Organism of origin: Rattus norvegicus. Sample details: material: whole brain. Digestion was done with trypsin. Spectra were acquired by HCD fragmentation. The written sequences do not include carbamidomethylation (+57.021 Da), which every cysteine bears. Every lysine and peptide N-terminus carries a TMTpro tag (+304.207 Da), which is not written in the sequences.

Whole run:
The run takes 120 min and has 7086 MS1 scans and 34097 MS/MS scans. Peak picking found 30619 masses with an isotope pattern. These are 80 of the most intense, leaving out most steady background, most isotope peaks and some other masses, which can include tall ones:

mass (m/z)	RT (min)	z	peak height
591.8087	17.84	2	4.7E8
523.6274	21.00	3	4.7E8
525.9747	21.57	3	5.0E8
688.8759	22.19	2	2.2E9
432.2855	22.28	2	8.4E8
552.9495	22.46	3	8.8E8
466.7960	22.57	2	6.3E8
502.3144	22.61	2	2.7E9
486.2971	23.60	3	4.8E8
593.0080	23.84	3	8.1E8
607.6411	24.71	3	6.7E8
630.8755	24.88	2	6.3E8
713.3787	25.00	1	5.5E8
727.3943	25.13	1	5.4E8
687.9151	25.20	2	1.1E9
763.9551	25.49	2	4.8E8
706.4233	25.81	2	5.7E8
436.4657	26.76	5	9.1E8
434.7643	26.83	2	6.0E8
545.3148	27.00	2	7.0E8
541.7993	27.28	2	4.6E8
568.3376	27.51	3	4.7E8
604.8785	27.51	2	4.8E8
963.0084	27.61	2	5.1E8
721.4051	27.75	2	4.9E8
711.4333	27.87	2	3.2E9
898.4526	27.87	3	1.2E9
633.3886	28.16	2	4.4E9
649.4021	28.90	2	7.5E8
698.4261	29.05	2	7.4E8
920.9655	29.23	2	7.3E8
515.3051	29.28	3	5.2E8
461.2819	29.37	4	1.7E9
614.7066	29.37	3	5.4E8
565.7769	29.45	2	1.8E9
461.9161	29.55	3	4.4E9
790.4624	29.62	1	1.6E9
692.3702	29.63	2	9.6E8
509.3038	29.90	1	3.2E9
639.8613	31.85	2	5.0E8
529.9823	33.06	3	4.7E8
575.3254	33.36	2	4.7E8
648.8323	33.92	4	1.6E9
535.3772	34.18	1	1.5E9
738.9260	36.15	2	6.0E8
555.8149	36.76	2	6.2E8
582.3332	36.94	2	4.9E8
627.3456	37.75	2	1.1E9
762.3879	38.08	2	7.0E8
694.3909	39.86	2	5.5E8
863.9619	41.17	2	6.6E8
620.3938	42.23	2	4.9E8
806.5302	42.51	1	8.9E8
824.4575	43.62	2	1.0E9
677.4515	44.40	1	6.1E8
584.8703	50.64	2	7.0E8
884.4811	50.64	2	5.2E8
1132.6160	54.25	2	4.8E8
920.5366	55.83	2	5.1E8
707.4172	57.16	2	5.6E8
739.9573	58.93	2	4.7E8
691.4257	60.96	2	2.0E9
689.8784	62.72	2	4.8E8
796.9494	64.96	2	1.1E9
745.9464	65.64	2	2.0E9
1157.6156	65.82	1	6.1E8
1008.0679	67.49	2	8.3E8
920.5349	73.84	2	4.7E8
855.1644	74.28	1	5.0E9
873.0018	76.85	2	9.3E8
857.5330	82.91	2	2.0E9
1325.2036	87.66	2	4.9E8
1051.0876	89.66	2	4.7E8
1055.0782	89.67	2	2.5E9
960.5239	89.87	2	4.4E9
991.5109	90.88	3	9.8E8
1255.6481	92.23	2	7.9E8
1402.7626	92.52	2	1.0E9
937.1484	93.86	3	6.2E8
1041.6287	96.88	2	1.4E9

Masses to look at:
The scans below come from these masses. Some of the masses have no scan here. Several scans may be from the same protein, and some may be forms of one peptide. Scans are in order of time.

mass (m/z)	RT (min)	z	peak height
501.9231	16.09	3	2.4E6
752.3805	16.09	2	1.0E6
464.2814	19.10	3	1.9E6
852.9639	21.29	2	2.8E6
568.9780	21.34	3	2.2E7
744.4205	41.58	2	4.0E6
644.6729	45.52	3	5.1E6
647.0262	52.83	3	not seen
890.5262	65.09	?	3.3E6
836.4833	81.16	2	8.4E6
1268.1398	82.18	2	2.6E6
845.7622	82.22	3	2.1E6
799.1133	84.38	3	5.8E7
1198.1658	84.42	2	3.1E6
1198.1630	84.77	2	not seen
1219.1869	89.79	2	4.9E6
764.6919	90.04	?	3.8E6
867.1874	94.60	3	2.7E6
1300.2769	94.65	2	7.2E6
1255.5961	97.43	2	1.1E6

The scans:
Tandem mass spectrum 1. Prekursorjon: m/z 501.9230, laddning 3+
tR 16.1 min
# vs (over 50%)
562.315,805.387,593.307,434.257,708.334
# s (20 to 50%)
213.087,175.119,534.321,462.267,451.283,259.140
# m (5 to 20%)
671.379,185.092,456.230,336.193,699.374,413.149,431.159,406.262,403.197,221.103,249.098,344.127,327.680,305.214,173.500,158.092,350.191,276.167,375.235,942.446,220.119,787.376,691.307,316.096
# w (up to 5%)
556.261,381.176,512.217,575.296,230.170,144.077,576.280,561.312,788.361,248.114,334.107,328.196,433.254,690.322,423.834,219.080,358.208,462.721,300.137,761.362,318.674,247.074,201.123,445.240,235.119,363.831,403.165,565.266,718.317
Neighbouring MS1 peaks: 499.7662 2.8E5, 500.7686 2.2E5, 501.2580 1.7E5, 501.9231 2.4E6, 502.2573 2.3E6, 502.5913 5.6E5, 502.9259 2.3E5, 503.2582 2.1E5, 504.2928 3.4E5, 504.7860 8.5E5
Assignments: y1 +R 175.119; y2 +T 276.167; y3 +V 375.235; y4 +S 462.267; y5 +M 593.307; y6 +D 708.334; y7 +P 805.387; y7++ 403.197; y8 +H 942.446; b1 +E 434.257; b2 +Q 562.315; b3 +H 699.374; b3++ 350.191; b5++ +PD 456.230; b7++ +MS 565.266; y1-NH3 158.092; y2-NH3 259.140; y3-NH3 358.208; y4-NH3 445.240; y5-H2O 575.296; y5-NH3 576.280; y6-H2O 690.322; y6-NH3 691.307; y7-H2O 787.376; y7-NH3 788.361; y8-H2O++ 462.721; b7-H2O++ 556.261; a1 406.262; a2 534.321; a3 671.379; internal PD-CO 185.092; internal VT 201.123; internal PD 213.087; internal MS 219.080; internal HP 235.119; internal DM 247.074; internal DMS-H2O 316.096; internal DMS 334.107; internal PDM 344.127; internal PDMS 431.159; tag ion 305.214
Putative peptide: EQHPDMSVTR (prob. 0.99)

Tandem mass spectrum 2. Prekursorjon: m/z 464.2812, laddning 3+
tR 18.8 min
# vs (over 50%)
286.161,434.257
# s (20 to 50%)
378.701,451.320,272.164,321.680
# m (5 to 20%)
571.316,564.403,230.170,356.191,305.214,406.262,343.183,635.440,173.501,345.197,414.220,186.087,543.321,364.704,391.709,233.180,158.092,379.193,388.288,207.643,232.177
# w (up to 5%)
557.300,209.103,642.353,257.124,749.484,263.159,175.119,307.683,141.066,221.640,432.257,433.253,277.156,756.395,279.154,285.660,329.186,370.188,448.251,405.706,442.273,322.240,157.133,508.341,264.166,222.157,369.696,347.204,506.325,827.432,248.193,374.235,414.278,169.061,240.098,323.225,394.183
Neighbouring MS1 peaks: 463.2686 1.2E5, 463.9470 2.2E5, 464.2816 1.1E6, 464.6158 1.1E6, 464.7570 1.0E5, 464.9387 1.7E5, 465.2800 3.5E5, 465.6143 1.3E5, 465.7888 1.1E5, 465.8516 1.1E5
Assignments: y1 +K 451.320; y2 +L 564.403; y3 +A 635.440; y4 +N 749.484; b1 +E 434.257; b2 +H 571.316; b2++ 286.161; b3 +A 642.353; b3++ 321.680; b4 +N 756.395; b4++ 378.701; b5 +A 827.432; b5++ 414.220; b2-H2O++ 277.156; b4-H2O++ 369.696; b4-NH3++ 370.188; b5-NH3++ 405.706; a1 406.262; a2 543.321; internal AN-CO 158.092; internal AN 186.087; internal HA 209.103; internal ANA 257.124; internal HANA 394.183; tag ion 305.214
Putative peptide: EHANALK (prob. 0.99)

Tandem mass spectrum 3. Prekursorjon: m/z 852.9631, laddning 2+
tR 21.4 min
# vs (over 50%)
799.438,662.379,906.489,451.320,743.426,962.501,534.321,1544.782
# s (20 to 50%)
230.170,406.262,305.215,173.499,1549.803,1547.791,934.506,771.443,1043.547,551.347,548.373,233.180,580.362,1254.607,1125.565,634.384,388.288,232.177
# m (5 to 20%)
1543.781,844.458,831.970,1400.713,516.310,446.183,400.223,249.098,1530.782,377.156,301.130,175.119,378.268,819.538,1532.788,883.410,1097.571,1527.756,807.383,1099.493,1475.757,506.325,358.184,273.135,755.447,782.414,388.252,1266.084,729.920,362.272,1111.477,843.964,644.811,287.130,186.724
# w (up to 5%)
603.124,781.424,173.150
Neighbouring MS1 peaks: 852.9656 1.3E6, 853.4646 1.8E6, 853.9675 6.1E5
Assignments: y1 +K 451.320; y2 +E 580.362; y3 +Y 743.426; y4 +Y 906.489; y5 +H 1043.547; b1 +T 406.262; b2 +Q 534.321; b3 +Q 662.379; b4 +H 799.438; b4++ 400.223; b5 +Y 962.501; b6 +Y 1125.565; b7 +E 1254.607; b2-H2O 516.310; b4-H2O 781.424; b4-NH3 782.414; a1 378.268; a2 506.325; a3 634.384; a4 771.443; a5 934.506; a6 1097.571; parent-H2O++ 843.964; parent-NH3++ 844.458; internal HY-CO 273.135; internal HY 301.130; tag ion 305.215
Putative peptide: TQQHYYEK (prob. 0.99)

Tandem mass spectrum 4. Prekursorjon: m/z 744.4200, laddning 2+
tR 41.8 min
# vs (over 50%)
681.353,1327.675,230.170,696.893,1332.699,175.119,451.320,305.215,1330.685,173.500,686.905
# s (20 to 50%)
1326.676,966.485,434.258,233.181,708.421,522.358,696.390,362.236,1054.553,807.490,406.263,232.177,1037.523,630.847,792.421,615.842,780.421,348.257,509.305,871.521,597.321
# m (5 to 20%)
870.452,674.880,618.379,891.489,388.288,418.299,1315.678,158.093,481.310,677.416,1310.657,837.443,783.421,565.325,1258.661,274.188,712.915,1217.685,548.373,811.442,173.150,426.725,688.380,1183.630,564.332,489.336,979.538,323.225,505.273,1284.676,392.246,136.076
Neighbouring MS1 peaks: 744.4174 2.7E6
Assignments: y1 +K 451.320; y2 +A 522.358; y4 +GE 708.421; y5 +V 807.490; y7 +GD 979.538; b1 +G 362.236; b2 +F 509.305; b4 +GD 681.353; b5 +V 780.421; b6 +G 837.443; b7 +E 966.485; b8 +A 1037.523; a2 481.310; tag ion 305.215
Putative peptide: GFGDVGEAK (prob. 0.99)

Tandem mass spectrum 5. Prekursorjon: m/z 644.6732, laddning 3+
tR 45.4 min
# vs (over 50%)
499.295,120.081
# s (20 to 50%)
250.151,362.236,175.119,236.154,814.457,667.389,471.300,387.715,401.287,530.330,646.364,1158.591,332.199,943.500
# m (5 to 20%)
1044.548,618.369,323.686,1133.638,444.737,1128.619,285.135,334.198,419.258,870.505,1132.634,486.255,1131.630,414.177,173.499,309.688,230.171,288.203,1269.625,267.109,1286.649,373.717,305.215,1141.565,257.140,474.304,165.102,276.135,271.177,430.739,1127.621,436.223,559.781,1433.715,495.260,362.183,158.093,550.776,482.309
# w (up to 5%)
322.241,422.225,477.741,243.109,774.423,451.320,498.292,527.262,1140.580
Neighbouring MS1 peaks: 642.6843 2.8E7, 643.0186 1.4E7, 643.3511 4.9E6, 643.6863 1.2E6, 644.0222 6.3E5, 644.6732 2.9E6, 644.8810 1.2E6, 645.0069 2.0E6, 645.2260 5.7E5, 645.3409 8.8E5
Assignments: y1 +R 175.119; y2 +I 288.203; y3 +L 401.287; y4 +E 530.330; y5 +H 667.389; y5++ 334.198; y6 +F 814.457; y7 +E 943.500; y8 +T 1044.548; y9 +N 1158.591; y10 +Q 1286.649; y11 +F 1433.715; b1 +G 362.236; b2 +H 499.295; b2++ 250.151; b3 +F 646.364; b3++ 323.686; b4 +Q 774.423; b4++ 387.715; b5++ +N 444.737; b6++ +T 495.260; b7++ +E 559.781; y1-NH3 158.093; y2-NH3 271.177; y9-H2O 1140.580; y9-NH3 1141.565; y10-NH3 1269.625; b5-NH3++ 436.223; b6-H2O++ 486.255; b7-H2O++ 550.776; a2 471.300; a3 618.369; internal QN 243.109; internal HF-CO 257.140; internal HE 267.109; internal FQ 276.135; internal HF 285.135; internal EFH 414.177; internal FHEL 527.262; imm(F) 120.081; tag ion 305.215
Putative peptide: GHFQNTEFHELIR (prob. 0.99)

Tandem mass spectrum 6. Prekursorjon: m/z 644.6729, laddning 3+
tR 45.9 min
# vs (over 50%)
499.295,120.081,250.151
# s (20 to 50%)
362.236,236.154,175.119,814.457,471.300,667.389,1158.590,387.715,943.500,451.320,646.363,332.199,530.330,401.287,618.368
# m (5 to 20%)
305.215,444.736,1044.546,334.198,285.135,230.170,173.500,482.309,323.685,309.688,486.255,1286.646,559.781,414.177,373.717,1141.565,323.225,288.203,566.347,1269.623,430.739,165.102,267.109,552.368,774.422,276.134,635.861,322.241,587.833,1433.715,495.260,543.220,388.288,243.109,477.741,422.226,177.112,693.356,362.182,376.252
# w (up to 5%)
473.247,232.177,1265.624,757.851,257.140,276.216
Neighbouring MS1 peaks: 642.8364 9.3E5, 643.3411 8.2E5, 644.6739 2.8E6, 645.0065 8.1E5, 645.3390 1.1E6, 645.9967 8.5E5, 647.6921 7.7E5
Same precursor as scan 5. Recurring here: that scan's y5, y5++, y6, y7, y8, y9, y10 and y11.
Assignments: y1 +R 175.119; y2 +I 288.203; y3 +L 401.287; y4 +E 530.330; y5 +H 667.389; y5++ 334.198; y6 +F 814.457; y7 +E 943.500; y8 +T 1044.546; y9 +N 1158.590; y10 +Q 1286.646; y11 +F 1433.715; b1 +G 362.236; b2 +H 499.295; b2++ 250.151; b3 +F 646.363; b3++ 323.685; b4 +Q 774.422; b4++ 387.715; b5++ +N 444.736; b6++ +T 495.260; b7++ +E 559.781; b8 +F 1265.624; y9-NH3 1141.565; y10-NH3 1269.623; b6-H2O++ 486.255; b10-NH3++ 757.851; a2 471.300; a3 618.368; internal QN 243.109; internal HF-CO 257.140; internal HE 267.109; internal FQ 276.134; internal HF 285.135; internal EFH 414.177; internal EFHE 543.220; imm(F) 120.081; tag ion 305.215
Putative peptide: GHFQNTEFHELIR (prob. 0.99)

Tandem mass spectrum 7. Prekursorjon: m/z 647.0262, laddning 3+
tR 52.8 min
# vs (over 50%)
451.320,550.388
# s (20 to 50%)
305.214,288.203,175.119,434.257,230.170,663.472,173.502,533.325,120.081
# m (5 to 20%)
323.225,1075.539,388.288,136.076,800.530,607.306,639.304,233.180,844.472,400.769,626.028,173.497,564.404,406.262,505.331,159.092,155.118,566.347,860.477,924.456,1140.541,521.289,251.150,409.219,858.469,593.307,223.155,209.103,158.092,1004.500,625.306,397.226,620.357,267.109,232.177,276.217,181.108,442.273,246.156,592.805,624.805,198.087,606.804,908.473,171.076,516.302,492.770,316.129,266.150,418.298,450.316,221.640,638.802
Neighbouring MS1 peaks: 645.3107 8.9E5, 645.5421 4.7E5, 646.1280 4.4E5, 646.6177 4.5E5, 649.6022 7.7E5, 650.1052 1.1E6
Assignments: y1 +K 451.320; y2 +V 550.388; y3 +L 663.472; y4 +H 800.530; y4++ 400.769; y6++ +CA 516.302; b1 +E 434.257; b2 +V 533.325; b5 +LM(+15.99)D 908.473; b8++ +CAH 638.802; b5-CH4SO 844.472; b6-CH4SO 1004.500; b7-CH4SO 1075.539; a1 406.262; a2 505.331; tag ion 305.214
Putative peptide: EVLM(+15.99)DCAHLVK (prob. 0.99)

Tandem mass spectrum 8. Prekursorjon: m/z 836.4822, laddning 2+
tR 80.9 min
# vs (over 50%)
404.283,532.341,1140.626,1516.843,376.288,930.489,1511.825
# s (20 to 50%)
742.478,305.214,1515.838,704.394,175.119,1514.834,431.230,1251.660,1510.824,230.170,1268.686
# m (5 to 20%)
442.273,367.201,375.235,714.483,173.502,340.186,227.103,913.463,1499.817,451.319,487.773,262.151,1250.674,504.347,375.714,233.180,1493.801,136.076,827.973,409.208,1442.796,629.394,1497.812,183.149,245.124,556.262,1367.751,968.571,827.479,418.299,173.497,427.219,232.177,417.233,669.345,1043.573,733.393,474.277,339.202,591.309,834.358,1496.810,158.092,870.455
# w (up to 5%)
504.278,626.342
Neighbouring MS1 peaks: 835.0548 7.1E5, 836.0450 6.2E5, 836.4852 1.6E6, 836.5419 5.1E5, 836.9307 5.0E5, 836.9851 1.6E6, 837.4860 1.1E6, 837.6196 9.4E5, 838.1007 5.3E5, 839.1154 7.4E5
Assignments: y1 +R 175.119; y2 +S 262.151; y3 +L 375.235; y4 +E 504.278; y5 +S 591.309; y6 +L 704.394; y8 +PE 930.489; y9 +I 1043.573; y10 +P 1140.626; y11 +Q 1268.686; b1 +V 404.283; b2 +Q 532.341; b3 +P 629.394; b4 +I 742.478; b6 +PE 968.571; y1-NH3 158.092; y2-NH3 245.124; y8-NH3 913.463; y11-H2O 1250.674; y11-NH3 1251.660; a1 376.288; a2 504.347; a4 714.483; parent-H2O++ 827.479; parent-NH3++ 827.973; internal PE 227.103; internal QPI 339.202; internal IPE 340.186; internal PELS 427.219; internal PELSE 556.262; internal PELSEL 669.345; tag ion 305.214
Putative peptide: VQPIPELSELSR (prob. 0.99)

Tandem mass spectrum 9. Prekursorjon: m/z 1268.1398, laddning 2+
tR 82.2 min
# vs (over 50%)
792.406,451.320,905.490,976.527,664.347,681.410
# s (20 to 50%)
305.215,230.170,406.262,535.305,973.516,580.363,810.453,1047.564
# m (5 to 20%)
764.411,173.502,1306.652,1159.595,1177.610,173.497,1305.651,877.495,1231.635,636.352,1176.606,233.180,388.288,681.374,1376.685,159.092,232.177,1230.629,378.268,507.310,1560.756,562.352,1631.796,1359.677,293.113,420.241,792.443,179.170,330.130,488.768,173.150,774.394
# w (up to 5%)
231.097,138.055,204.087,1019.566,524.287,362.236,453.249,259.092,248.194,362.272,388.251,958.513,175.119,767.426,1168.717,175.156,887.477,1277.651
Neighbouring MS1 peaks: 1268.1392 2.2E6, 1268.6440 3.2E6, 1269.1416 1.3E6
Assignments: y1 +K 451.320; y2 +E 580.363; y3 +T 681.410; y4 +E 810.453; y5 +Y 973.516; y6 +W 1159.595; y7 +A 1230.629; y8 +E 1359.677; b1 +T 406.262; b2 +E 535.305; b3 +E 664.347; b4 +Q 792.406; b5 +I 905.490; b6 +A 976.527; b7 +A 1047.564; b8 +E 1176.606; b9 +E 1305.651; b10 +A 1376.685; y2-H2O 562.352; y4-H2O 792.443; b4-H2O 774.394; b5-H2O 887.477; b6-H2O 958.513; a1 378.268; a2 507.310; a3 636.352; a4 764.411; a5 877.495; a7 1019.566; a9 1277.651; internal ET 231.097; internal EE 259.092; internal YE 293.113; internal AEE 330.130; imm(W) 159.092; tag ion 305.215; b8 isotope 1177.610; b9 isotope 1306.652
Putative peptide: TEEQIAAEEAWYETEK (prob. 0.99)

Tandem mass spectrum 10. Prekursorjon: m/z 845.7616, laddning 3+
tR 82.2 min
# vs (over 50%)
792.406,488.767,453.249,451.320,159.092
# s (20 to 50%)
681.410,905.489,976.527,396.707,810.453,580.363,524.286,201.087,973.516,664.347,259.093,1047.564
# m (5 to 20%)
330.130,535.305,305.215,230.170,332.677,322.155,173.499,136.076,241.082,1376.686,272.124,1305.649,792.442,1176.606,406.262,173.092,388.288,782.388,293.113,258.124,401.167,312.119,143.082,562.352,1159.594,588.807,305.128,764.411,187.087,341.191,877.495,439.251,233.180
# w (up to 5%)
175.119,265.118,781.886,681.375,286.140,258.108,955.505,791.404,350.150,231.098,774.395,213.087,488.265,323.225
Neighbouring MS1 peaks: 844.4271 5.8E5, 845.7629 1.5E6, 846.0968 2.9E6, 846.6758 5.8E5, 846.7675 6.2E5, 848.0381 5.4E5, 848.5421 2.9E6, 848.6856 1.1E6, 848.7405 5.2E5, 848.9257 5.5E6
The same neutral mass as scan 9, at another charge and at about the same time. Recurring here: that scan's b9, b10, y1, y2, y3, y4, y5 and y6.
Assignments: y1 +K 451.320; y2 +E 580.363; y3 +T 681.410; y4 +E 810.453; y5 +Y 973.516; y6 +W 1159.594; b1 +T 406.262; b2 +E 535.305; b3 +E 664.347; b4 +Q 792.406; b5 +I 905.489; b6 +A 976.527; b7 +A 1047.564; b8 +E 1176.606; b9 +E 1305.649; b10 +A 1376.686; y2-H2O 562.352; y4-H2O 792.442; y5-H2O 955.505; b4-H2O 774.395; a4 764.411; a5 877.495; internal AA 143.082; internal AE-CO 173.092; internal AE 201.087; internal ET-H2O 213.087; internal ET 231.098; internal EE-H2O 241.082; internal EQ 258.108; internal AW 258.124; internal EE 259.093; internal YE-CO 265.118; internal AAE 272.124; internal YE 293.113; internal AEE-H2O 312.119; internal WY-CO 322.155; internal AEE 330.130; internal WY 350.150; internal AAEE 401.167; imm(Y) 136.076; imm(W) 159.092; tag ion 305.215
Putative peptide: TEEQIAAEEAWYETEK (prob. 0.99)

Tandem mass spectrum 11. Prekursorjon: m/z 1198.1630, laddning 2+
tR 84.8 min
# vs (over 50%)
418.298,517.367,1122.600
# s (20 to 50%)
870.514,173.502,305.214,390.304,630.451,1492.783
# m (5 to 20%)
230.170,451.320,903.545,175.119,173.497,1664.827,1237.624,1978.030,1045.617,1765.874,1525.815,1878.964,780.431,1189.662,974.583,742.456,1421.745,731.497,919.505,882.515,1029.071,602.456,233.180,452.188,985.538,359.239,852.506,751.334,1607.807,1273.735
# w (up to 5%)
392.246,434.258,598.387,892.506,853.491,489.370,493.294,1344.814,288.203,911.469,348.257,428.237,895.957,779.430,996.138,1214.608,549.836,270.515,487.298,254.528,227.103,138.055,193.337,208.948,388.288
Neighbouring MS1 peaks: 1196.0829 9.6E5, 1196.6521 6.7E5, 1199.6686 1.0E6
Assignments: y1 +R 175.119; y2 +I 288.203; y3 +A 359.239; y4 +Q 487.298; y7 +ALA 742.456; y8 +Q 870.514; y9 +D 985.538; y10 +H 1122.600; y11 +D 1237.624; y13 +AL 1421.745; y14 +A 1492.783; y15 +D 1607.807; y16 +G 1664.827; y17 +T 1765.874; y18 +I 1878.964; y19 +V 1978.030; b1 +I 418.298; b2 +V 517.367; b3 +I 630.451; b4 +T 731.497; b6 +GD 903.545; b7 +A 974.583; b8 +A 1045.617; b10 +LD 1273.735; b12 +HD 1525.815; b15++ +QAL 919.505; y8-NH3 853.491; a1 390.304; a2 489.370; a3 602.456; parent-NH3++ 1189.662; internal HDQA 452.188; tag ion 305.214
Putative peptide: IVITGDAALDHDQALAQAIR (prob. 0.99)

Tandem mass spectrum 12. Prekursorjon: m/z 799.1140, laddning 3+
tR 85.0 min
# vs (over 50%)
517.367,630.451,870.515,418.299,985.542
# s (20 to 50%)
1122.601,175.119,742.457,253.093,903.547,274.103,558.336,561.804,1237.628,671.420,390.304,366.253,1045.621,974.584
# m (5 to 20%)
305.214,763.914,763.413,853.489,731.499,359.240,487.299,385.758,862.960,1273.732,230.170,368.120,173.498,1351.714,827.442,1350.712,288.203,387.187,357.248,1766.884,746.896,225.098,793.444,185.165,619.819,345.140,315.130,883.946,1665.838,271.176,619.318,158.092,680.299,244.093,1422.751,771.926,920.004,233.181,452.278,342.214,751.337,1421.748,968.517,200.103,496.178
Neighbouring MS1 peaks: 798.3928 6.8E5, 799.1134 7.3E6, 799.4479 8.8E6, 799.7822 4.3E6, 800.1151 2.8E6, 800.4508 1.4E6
The same neutral mass as scan 11, in a different charge state and at about the same time. Recurring here: scan 11's y3, y4, y7, y8, y9, y10, y11 and y13.
Assignments: y1 +R 175.119; y2 +I 288.203; y3 +A 359.240; y4 +Q 487.299; y5 +A 558.336; y6 +L 671.420; y7 +A 742.457; y8 +Q 870.515; y9 +D 985.542; y10 +H 1122.601; y10++ 561.804; y11 +D 1237.628; y11++ 619.318; y12 +L 1350.712; y13 +A 1421.748; y14++ +A 746.896; b1 +I 418.299; b2 +V 517.367; b3 +I 630.451; b4 +T 731.499; b6 +GD 903.547; b7 +A 974.584; b8 +A 1045.621; b10 +LD 1273.732; b12++ +HD 763.413; b13++ +Q 827.442; b14++ +A 862.960; y1-NH3 158.092; y2-NH3 271.176; y3-NH3 342.214; y8-NH3 853.489; y9-NH3 968.517; a1 390.304; parent-NH3+++ 793.444; internal QA 200.103; internal DH-CO 225.098; internal DQ 244.093; internal DH 253.093; internal TGD 274.103; internal DQA 315.130; internal TGDA 345.140; internal DHD 368.120; internal ITGD 387.187; internal DHDQ 496.178; tag ion 305.214; y11++ isotope 619.819; b12++ isotope 763.914; y12 isotope 1351.714; y13 isotope 1422.751
Putative peptide: IVITGDAALDHDQALAQAIR (prob. 0.99)

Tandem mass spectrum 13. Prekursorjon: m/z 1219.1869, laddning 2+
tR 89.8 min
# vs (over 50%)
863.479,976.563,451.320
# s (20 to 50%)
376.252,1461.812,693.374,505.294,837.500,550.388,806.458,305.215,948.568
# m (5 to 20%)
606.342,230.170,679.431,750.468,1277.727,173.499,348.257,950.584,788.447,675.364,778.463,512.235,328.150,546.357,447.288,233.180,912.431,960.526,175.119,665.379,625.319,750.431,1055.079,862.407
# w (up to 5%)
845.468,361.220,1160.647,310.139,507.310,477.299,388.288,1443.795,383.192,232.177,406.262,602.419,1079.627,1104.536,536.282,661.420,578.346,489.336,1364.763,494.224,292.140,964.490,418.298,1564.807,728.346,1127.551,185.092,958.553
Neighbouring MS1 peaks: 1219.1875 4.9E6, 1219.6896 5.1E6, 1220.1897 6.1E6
Assignments: y1 +K 451.320; y2 +V 550.388; y3 +E 679.431; y4 +A 750.468; y5 +S 837.500; y6 +I 950.584; y7 +E 1079.627; y9 +PT 1277.727; y10 +S 1364.763; y11 +P 1461.812; b1 +A 376.252; b2 +E 505.294; b3 +T 606.342; b4 +S 693.374; b5 +L 806.458; b6 +G 863.479; b7 +I 976.563; b9 +PS 1160.647; y3-H2O 661.420; y11-H2O 1443.795; b4-H2O 675.364; b5-H2O 788.447; b6-H2O 845.468; b7-H2O 958.553; a1 348.257; a2 477.299; a3 578.346; a4 665.379; a5 778.463; a7 948.568; internal PS 185.092; internal PTE-H2O 310.139; internal PTE 328.150; internal PSPT 383.192; internal PSPTE 512.235; internal PSPTEI 625.319; tag ion 305.215
Putative peptide: AETSLGIPSPTEISAEVK (prob. 0.99)

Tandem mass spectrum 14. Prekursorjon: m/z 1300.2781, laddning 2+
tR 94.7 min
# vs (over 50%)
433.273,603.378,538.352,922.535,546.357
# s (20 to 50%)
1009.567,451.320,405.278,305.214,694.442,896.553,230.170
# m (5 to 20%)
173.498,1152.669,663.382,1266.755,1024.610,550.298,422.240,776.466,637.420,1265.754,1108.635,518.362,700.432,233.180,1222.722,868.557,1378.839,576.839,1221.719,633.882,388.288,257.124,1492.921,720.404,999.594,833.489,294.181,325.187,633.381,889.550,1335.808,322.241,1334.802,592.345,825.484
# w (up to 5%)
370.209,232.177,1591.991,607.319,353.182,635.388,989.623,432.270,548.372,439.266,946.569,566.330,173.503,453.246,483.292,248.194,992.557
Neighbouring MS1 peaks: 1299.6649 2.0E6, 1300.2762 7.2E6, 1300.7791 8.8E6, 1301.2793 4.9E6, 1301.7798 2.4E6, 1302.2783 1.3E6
Assignments: y1 +K 451.320; y2 +S 538.352; y3 +V 637.420; y4 +G 694.442; y5 +M 825.484; y6 +P 922.535; y7 +S 1009.567; y8 +V 1108.635; y9 +L 1221.719; y10 +I 1334.802; b1 +Q 433.273; b2 +L 546.357; b3 +G 603.378; b4 +P 700.432; b6 +PV 896.553; b7 +Q 1024.610; b8 +Q 1152.669; b9 +I 1265.754; b10 +I 1378.839; a1 405.278; a2 518.362; a6 868.557; internal QQ 257.124; internal PPV 294.181; internal PVQ 325.187; internal QQI 370.209; internal PPVQ 422.240; internal PVQQ 453.246; internal QQII 483.292; internal PPVQQ 550.298; internal PVQQI 566.330; internal PPVQQI 663.382; tag ion 305.214; y9 isotope 1222.722; b9 isotope 1266.755; y10 isotope 1335.808
Putative peptide: QLGPPVQQIILVSPMGVSK (prob. 0.99)

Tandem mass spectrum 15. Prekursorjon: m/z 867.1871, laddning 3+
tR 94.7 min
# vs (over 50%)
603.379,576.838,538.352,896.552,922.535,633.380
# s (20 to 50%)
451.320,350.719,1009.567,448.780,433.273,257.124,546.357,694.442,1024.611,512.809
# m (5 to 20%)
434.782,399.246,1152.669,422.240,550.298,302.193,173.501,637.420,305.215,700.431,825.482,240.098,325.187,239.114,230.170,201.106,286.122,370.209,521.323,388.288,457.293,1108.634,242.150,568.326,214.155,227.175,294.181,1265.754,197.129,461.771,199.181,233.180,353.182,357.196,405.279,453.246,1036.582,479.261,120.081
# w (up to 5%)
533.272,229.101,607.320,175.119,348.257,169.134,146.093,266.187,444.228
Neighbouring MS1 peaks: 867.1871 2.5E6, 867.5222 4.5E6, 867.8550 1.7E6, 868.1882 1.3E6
The same neutral mass as scan 14, at another charge and at about the same time. Recurring here: that scan's y1, y2, y3, y4, y5, y6, y7 and y8.
Assignments: y1 +K 451.320; y2 +S 538.352; y3 +V 637.420; y4 +G 694.442; y5 +M 825.482; y6 +P 922.535; y6++ 461.771; y7 +S 1009.567; y8 +V 1108.634; b1 +Q 433.273; b2 +L 546.357; b3 +G 603.379; b4 +P 700.431; b6 +PV 896.552; b7 +Q 1024.611; b8 +Q 1152.669; b9 +I 1265.754; y2-NH3 521.323; a1 405.279; internal PV-CO 169.134; internal PV 197.129; internal II-CO 199.181; internal PM-CO 201.106; internal QI-CO 214.155; internal II 227.175; internal PM 229.101; internal QI 242.150; internal QQ 257.124; internal PMG 286.122; internal PPV 294.181; internal PVQ 325.187; internal QQI 370.209; internal PPVQ 422.240; internal PVQQ 453.246; internal PPVQQ 550.298; tag ion 305.215
Putative peptide: QLGPPVQQIILVSPMGVSK (prob. 0.99)

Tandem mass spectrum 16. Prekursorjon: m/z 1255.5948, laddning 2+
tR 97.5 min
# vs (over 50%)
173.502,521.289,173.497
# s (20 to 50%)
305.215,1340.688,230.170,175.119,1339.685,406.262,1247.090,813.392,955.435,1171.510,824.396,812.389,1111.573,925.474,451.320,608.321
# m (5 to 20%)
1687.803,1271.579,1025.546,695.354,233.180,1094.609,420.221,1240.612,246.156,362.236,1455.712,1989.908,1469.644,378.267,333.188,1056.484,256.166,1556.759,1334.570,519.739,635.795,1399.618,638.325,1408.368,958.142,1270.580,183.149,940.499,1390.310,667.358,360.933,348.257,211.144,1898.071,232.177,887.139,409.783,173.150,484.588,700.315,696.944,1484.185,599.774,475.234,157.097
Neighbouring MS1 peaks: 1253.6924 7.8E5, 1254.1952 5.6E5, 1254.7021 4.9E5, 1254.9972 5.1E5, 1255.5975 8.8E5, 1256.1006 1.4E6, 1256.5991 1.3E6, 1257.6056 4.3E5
Assignments: y1 +R 175.119; y2 +A 246.156; y3 +S 333.188; y4 +S 420.221; y6 +FA 638.325; y8 +SS 812.389; y9 +I 925.474; y11 +SV 1111.573; y12 +E 1240.612; y13 +V 1339.685; y19 1989.908; b1 +T 406.262; b2 +D 521.289; b3 +S 608.321; b4 +S 695.354; b5 +E 824.396; b6 +M 955.435; b7 +T 1056.484; b8 +D 1171.510; b9 +V 1270.580; b10 +E 1399.618; a1 378.267; a4 667.358; parent-NH3++ 1247.090; tag ion 305.215; y13 isotope 1340.688
Putative peptide: TDSSEMTDVESVISSFASSAR (prob. 0.99)

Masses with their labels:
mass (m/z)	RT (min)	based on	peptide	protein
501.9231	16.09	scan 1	EQHPDMSVTR	Epb41l2
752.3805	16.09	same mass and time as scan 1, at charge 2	EQHPDMSVTR	Epb41l2
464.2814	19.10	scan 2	EHANALK	Fdps
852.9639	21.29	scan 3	TQQHYYEK	Pygm
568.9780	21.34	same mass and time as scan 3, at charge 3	TQQHYYEK	Pygm
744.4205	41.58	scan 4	GFGDVGEAK	Ubap2l
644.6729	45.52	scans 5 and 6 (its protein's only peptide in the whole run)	GHFQNTEFHELIR	Rbbp9 (rests on one peptide)
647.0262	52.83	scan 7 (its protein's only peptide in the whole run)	EVLM(+15.99)DCAHLVK	Ccdc25 (rests on one peptide)
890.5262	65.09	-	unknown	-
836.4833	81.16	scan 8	VQPIPELSELSR	Myo18a
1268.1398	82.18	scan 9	TEEQIAAEEAWYETEK	Myo18a
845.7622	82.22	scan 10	TEEQIAAEEAWYETEK	Myo18a
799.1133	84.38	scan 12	IVITGDAALDHDQALAQAIR	Epb41l2
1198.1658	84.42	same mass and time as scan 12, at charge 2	IVITGDAALDHDQALAQAIR	Epb41l2
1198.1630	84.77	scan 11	IVITGDAALDHDQALAQAIR	Epb41l2
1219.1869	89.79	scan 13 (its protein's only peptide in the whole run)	AETSLGIPSPTEISAEVK	Fam114a2 (rests on one peptide)
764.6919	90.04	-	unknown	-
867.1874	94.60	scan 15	QLGPPVQQIILVSPMGVSK	Uso1
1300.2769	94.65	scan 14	QLGPPVQQIILVSPMGVSK	Uso1
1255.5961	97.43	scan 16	TDSSEMTDVESVISSFASSAR	Pkib

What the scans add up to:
- Scans 1, 11 and 12: 2 peptides of Erythrocyte membrane protein band 4.1-like 2 (Epb41l2, A0A0G2K162). These scans cover residues 1001-1020 and 1024-1033 of its 1048 residues.
- Scans 8, 9 and 10: 2 peptides of Unconventional myosin-XVIIIa (Myo18a, D3ZFD0). These scans cover residues 307-318 and 336-351 of its 2044 residues.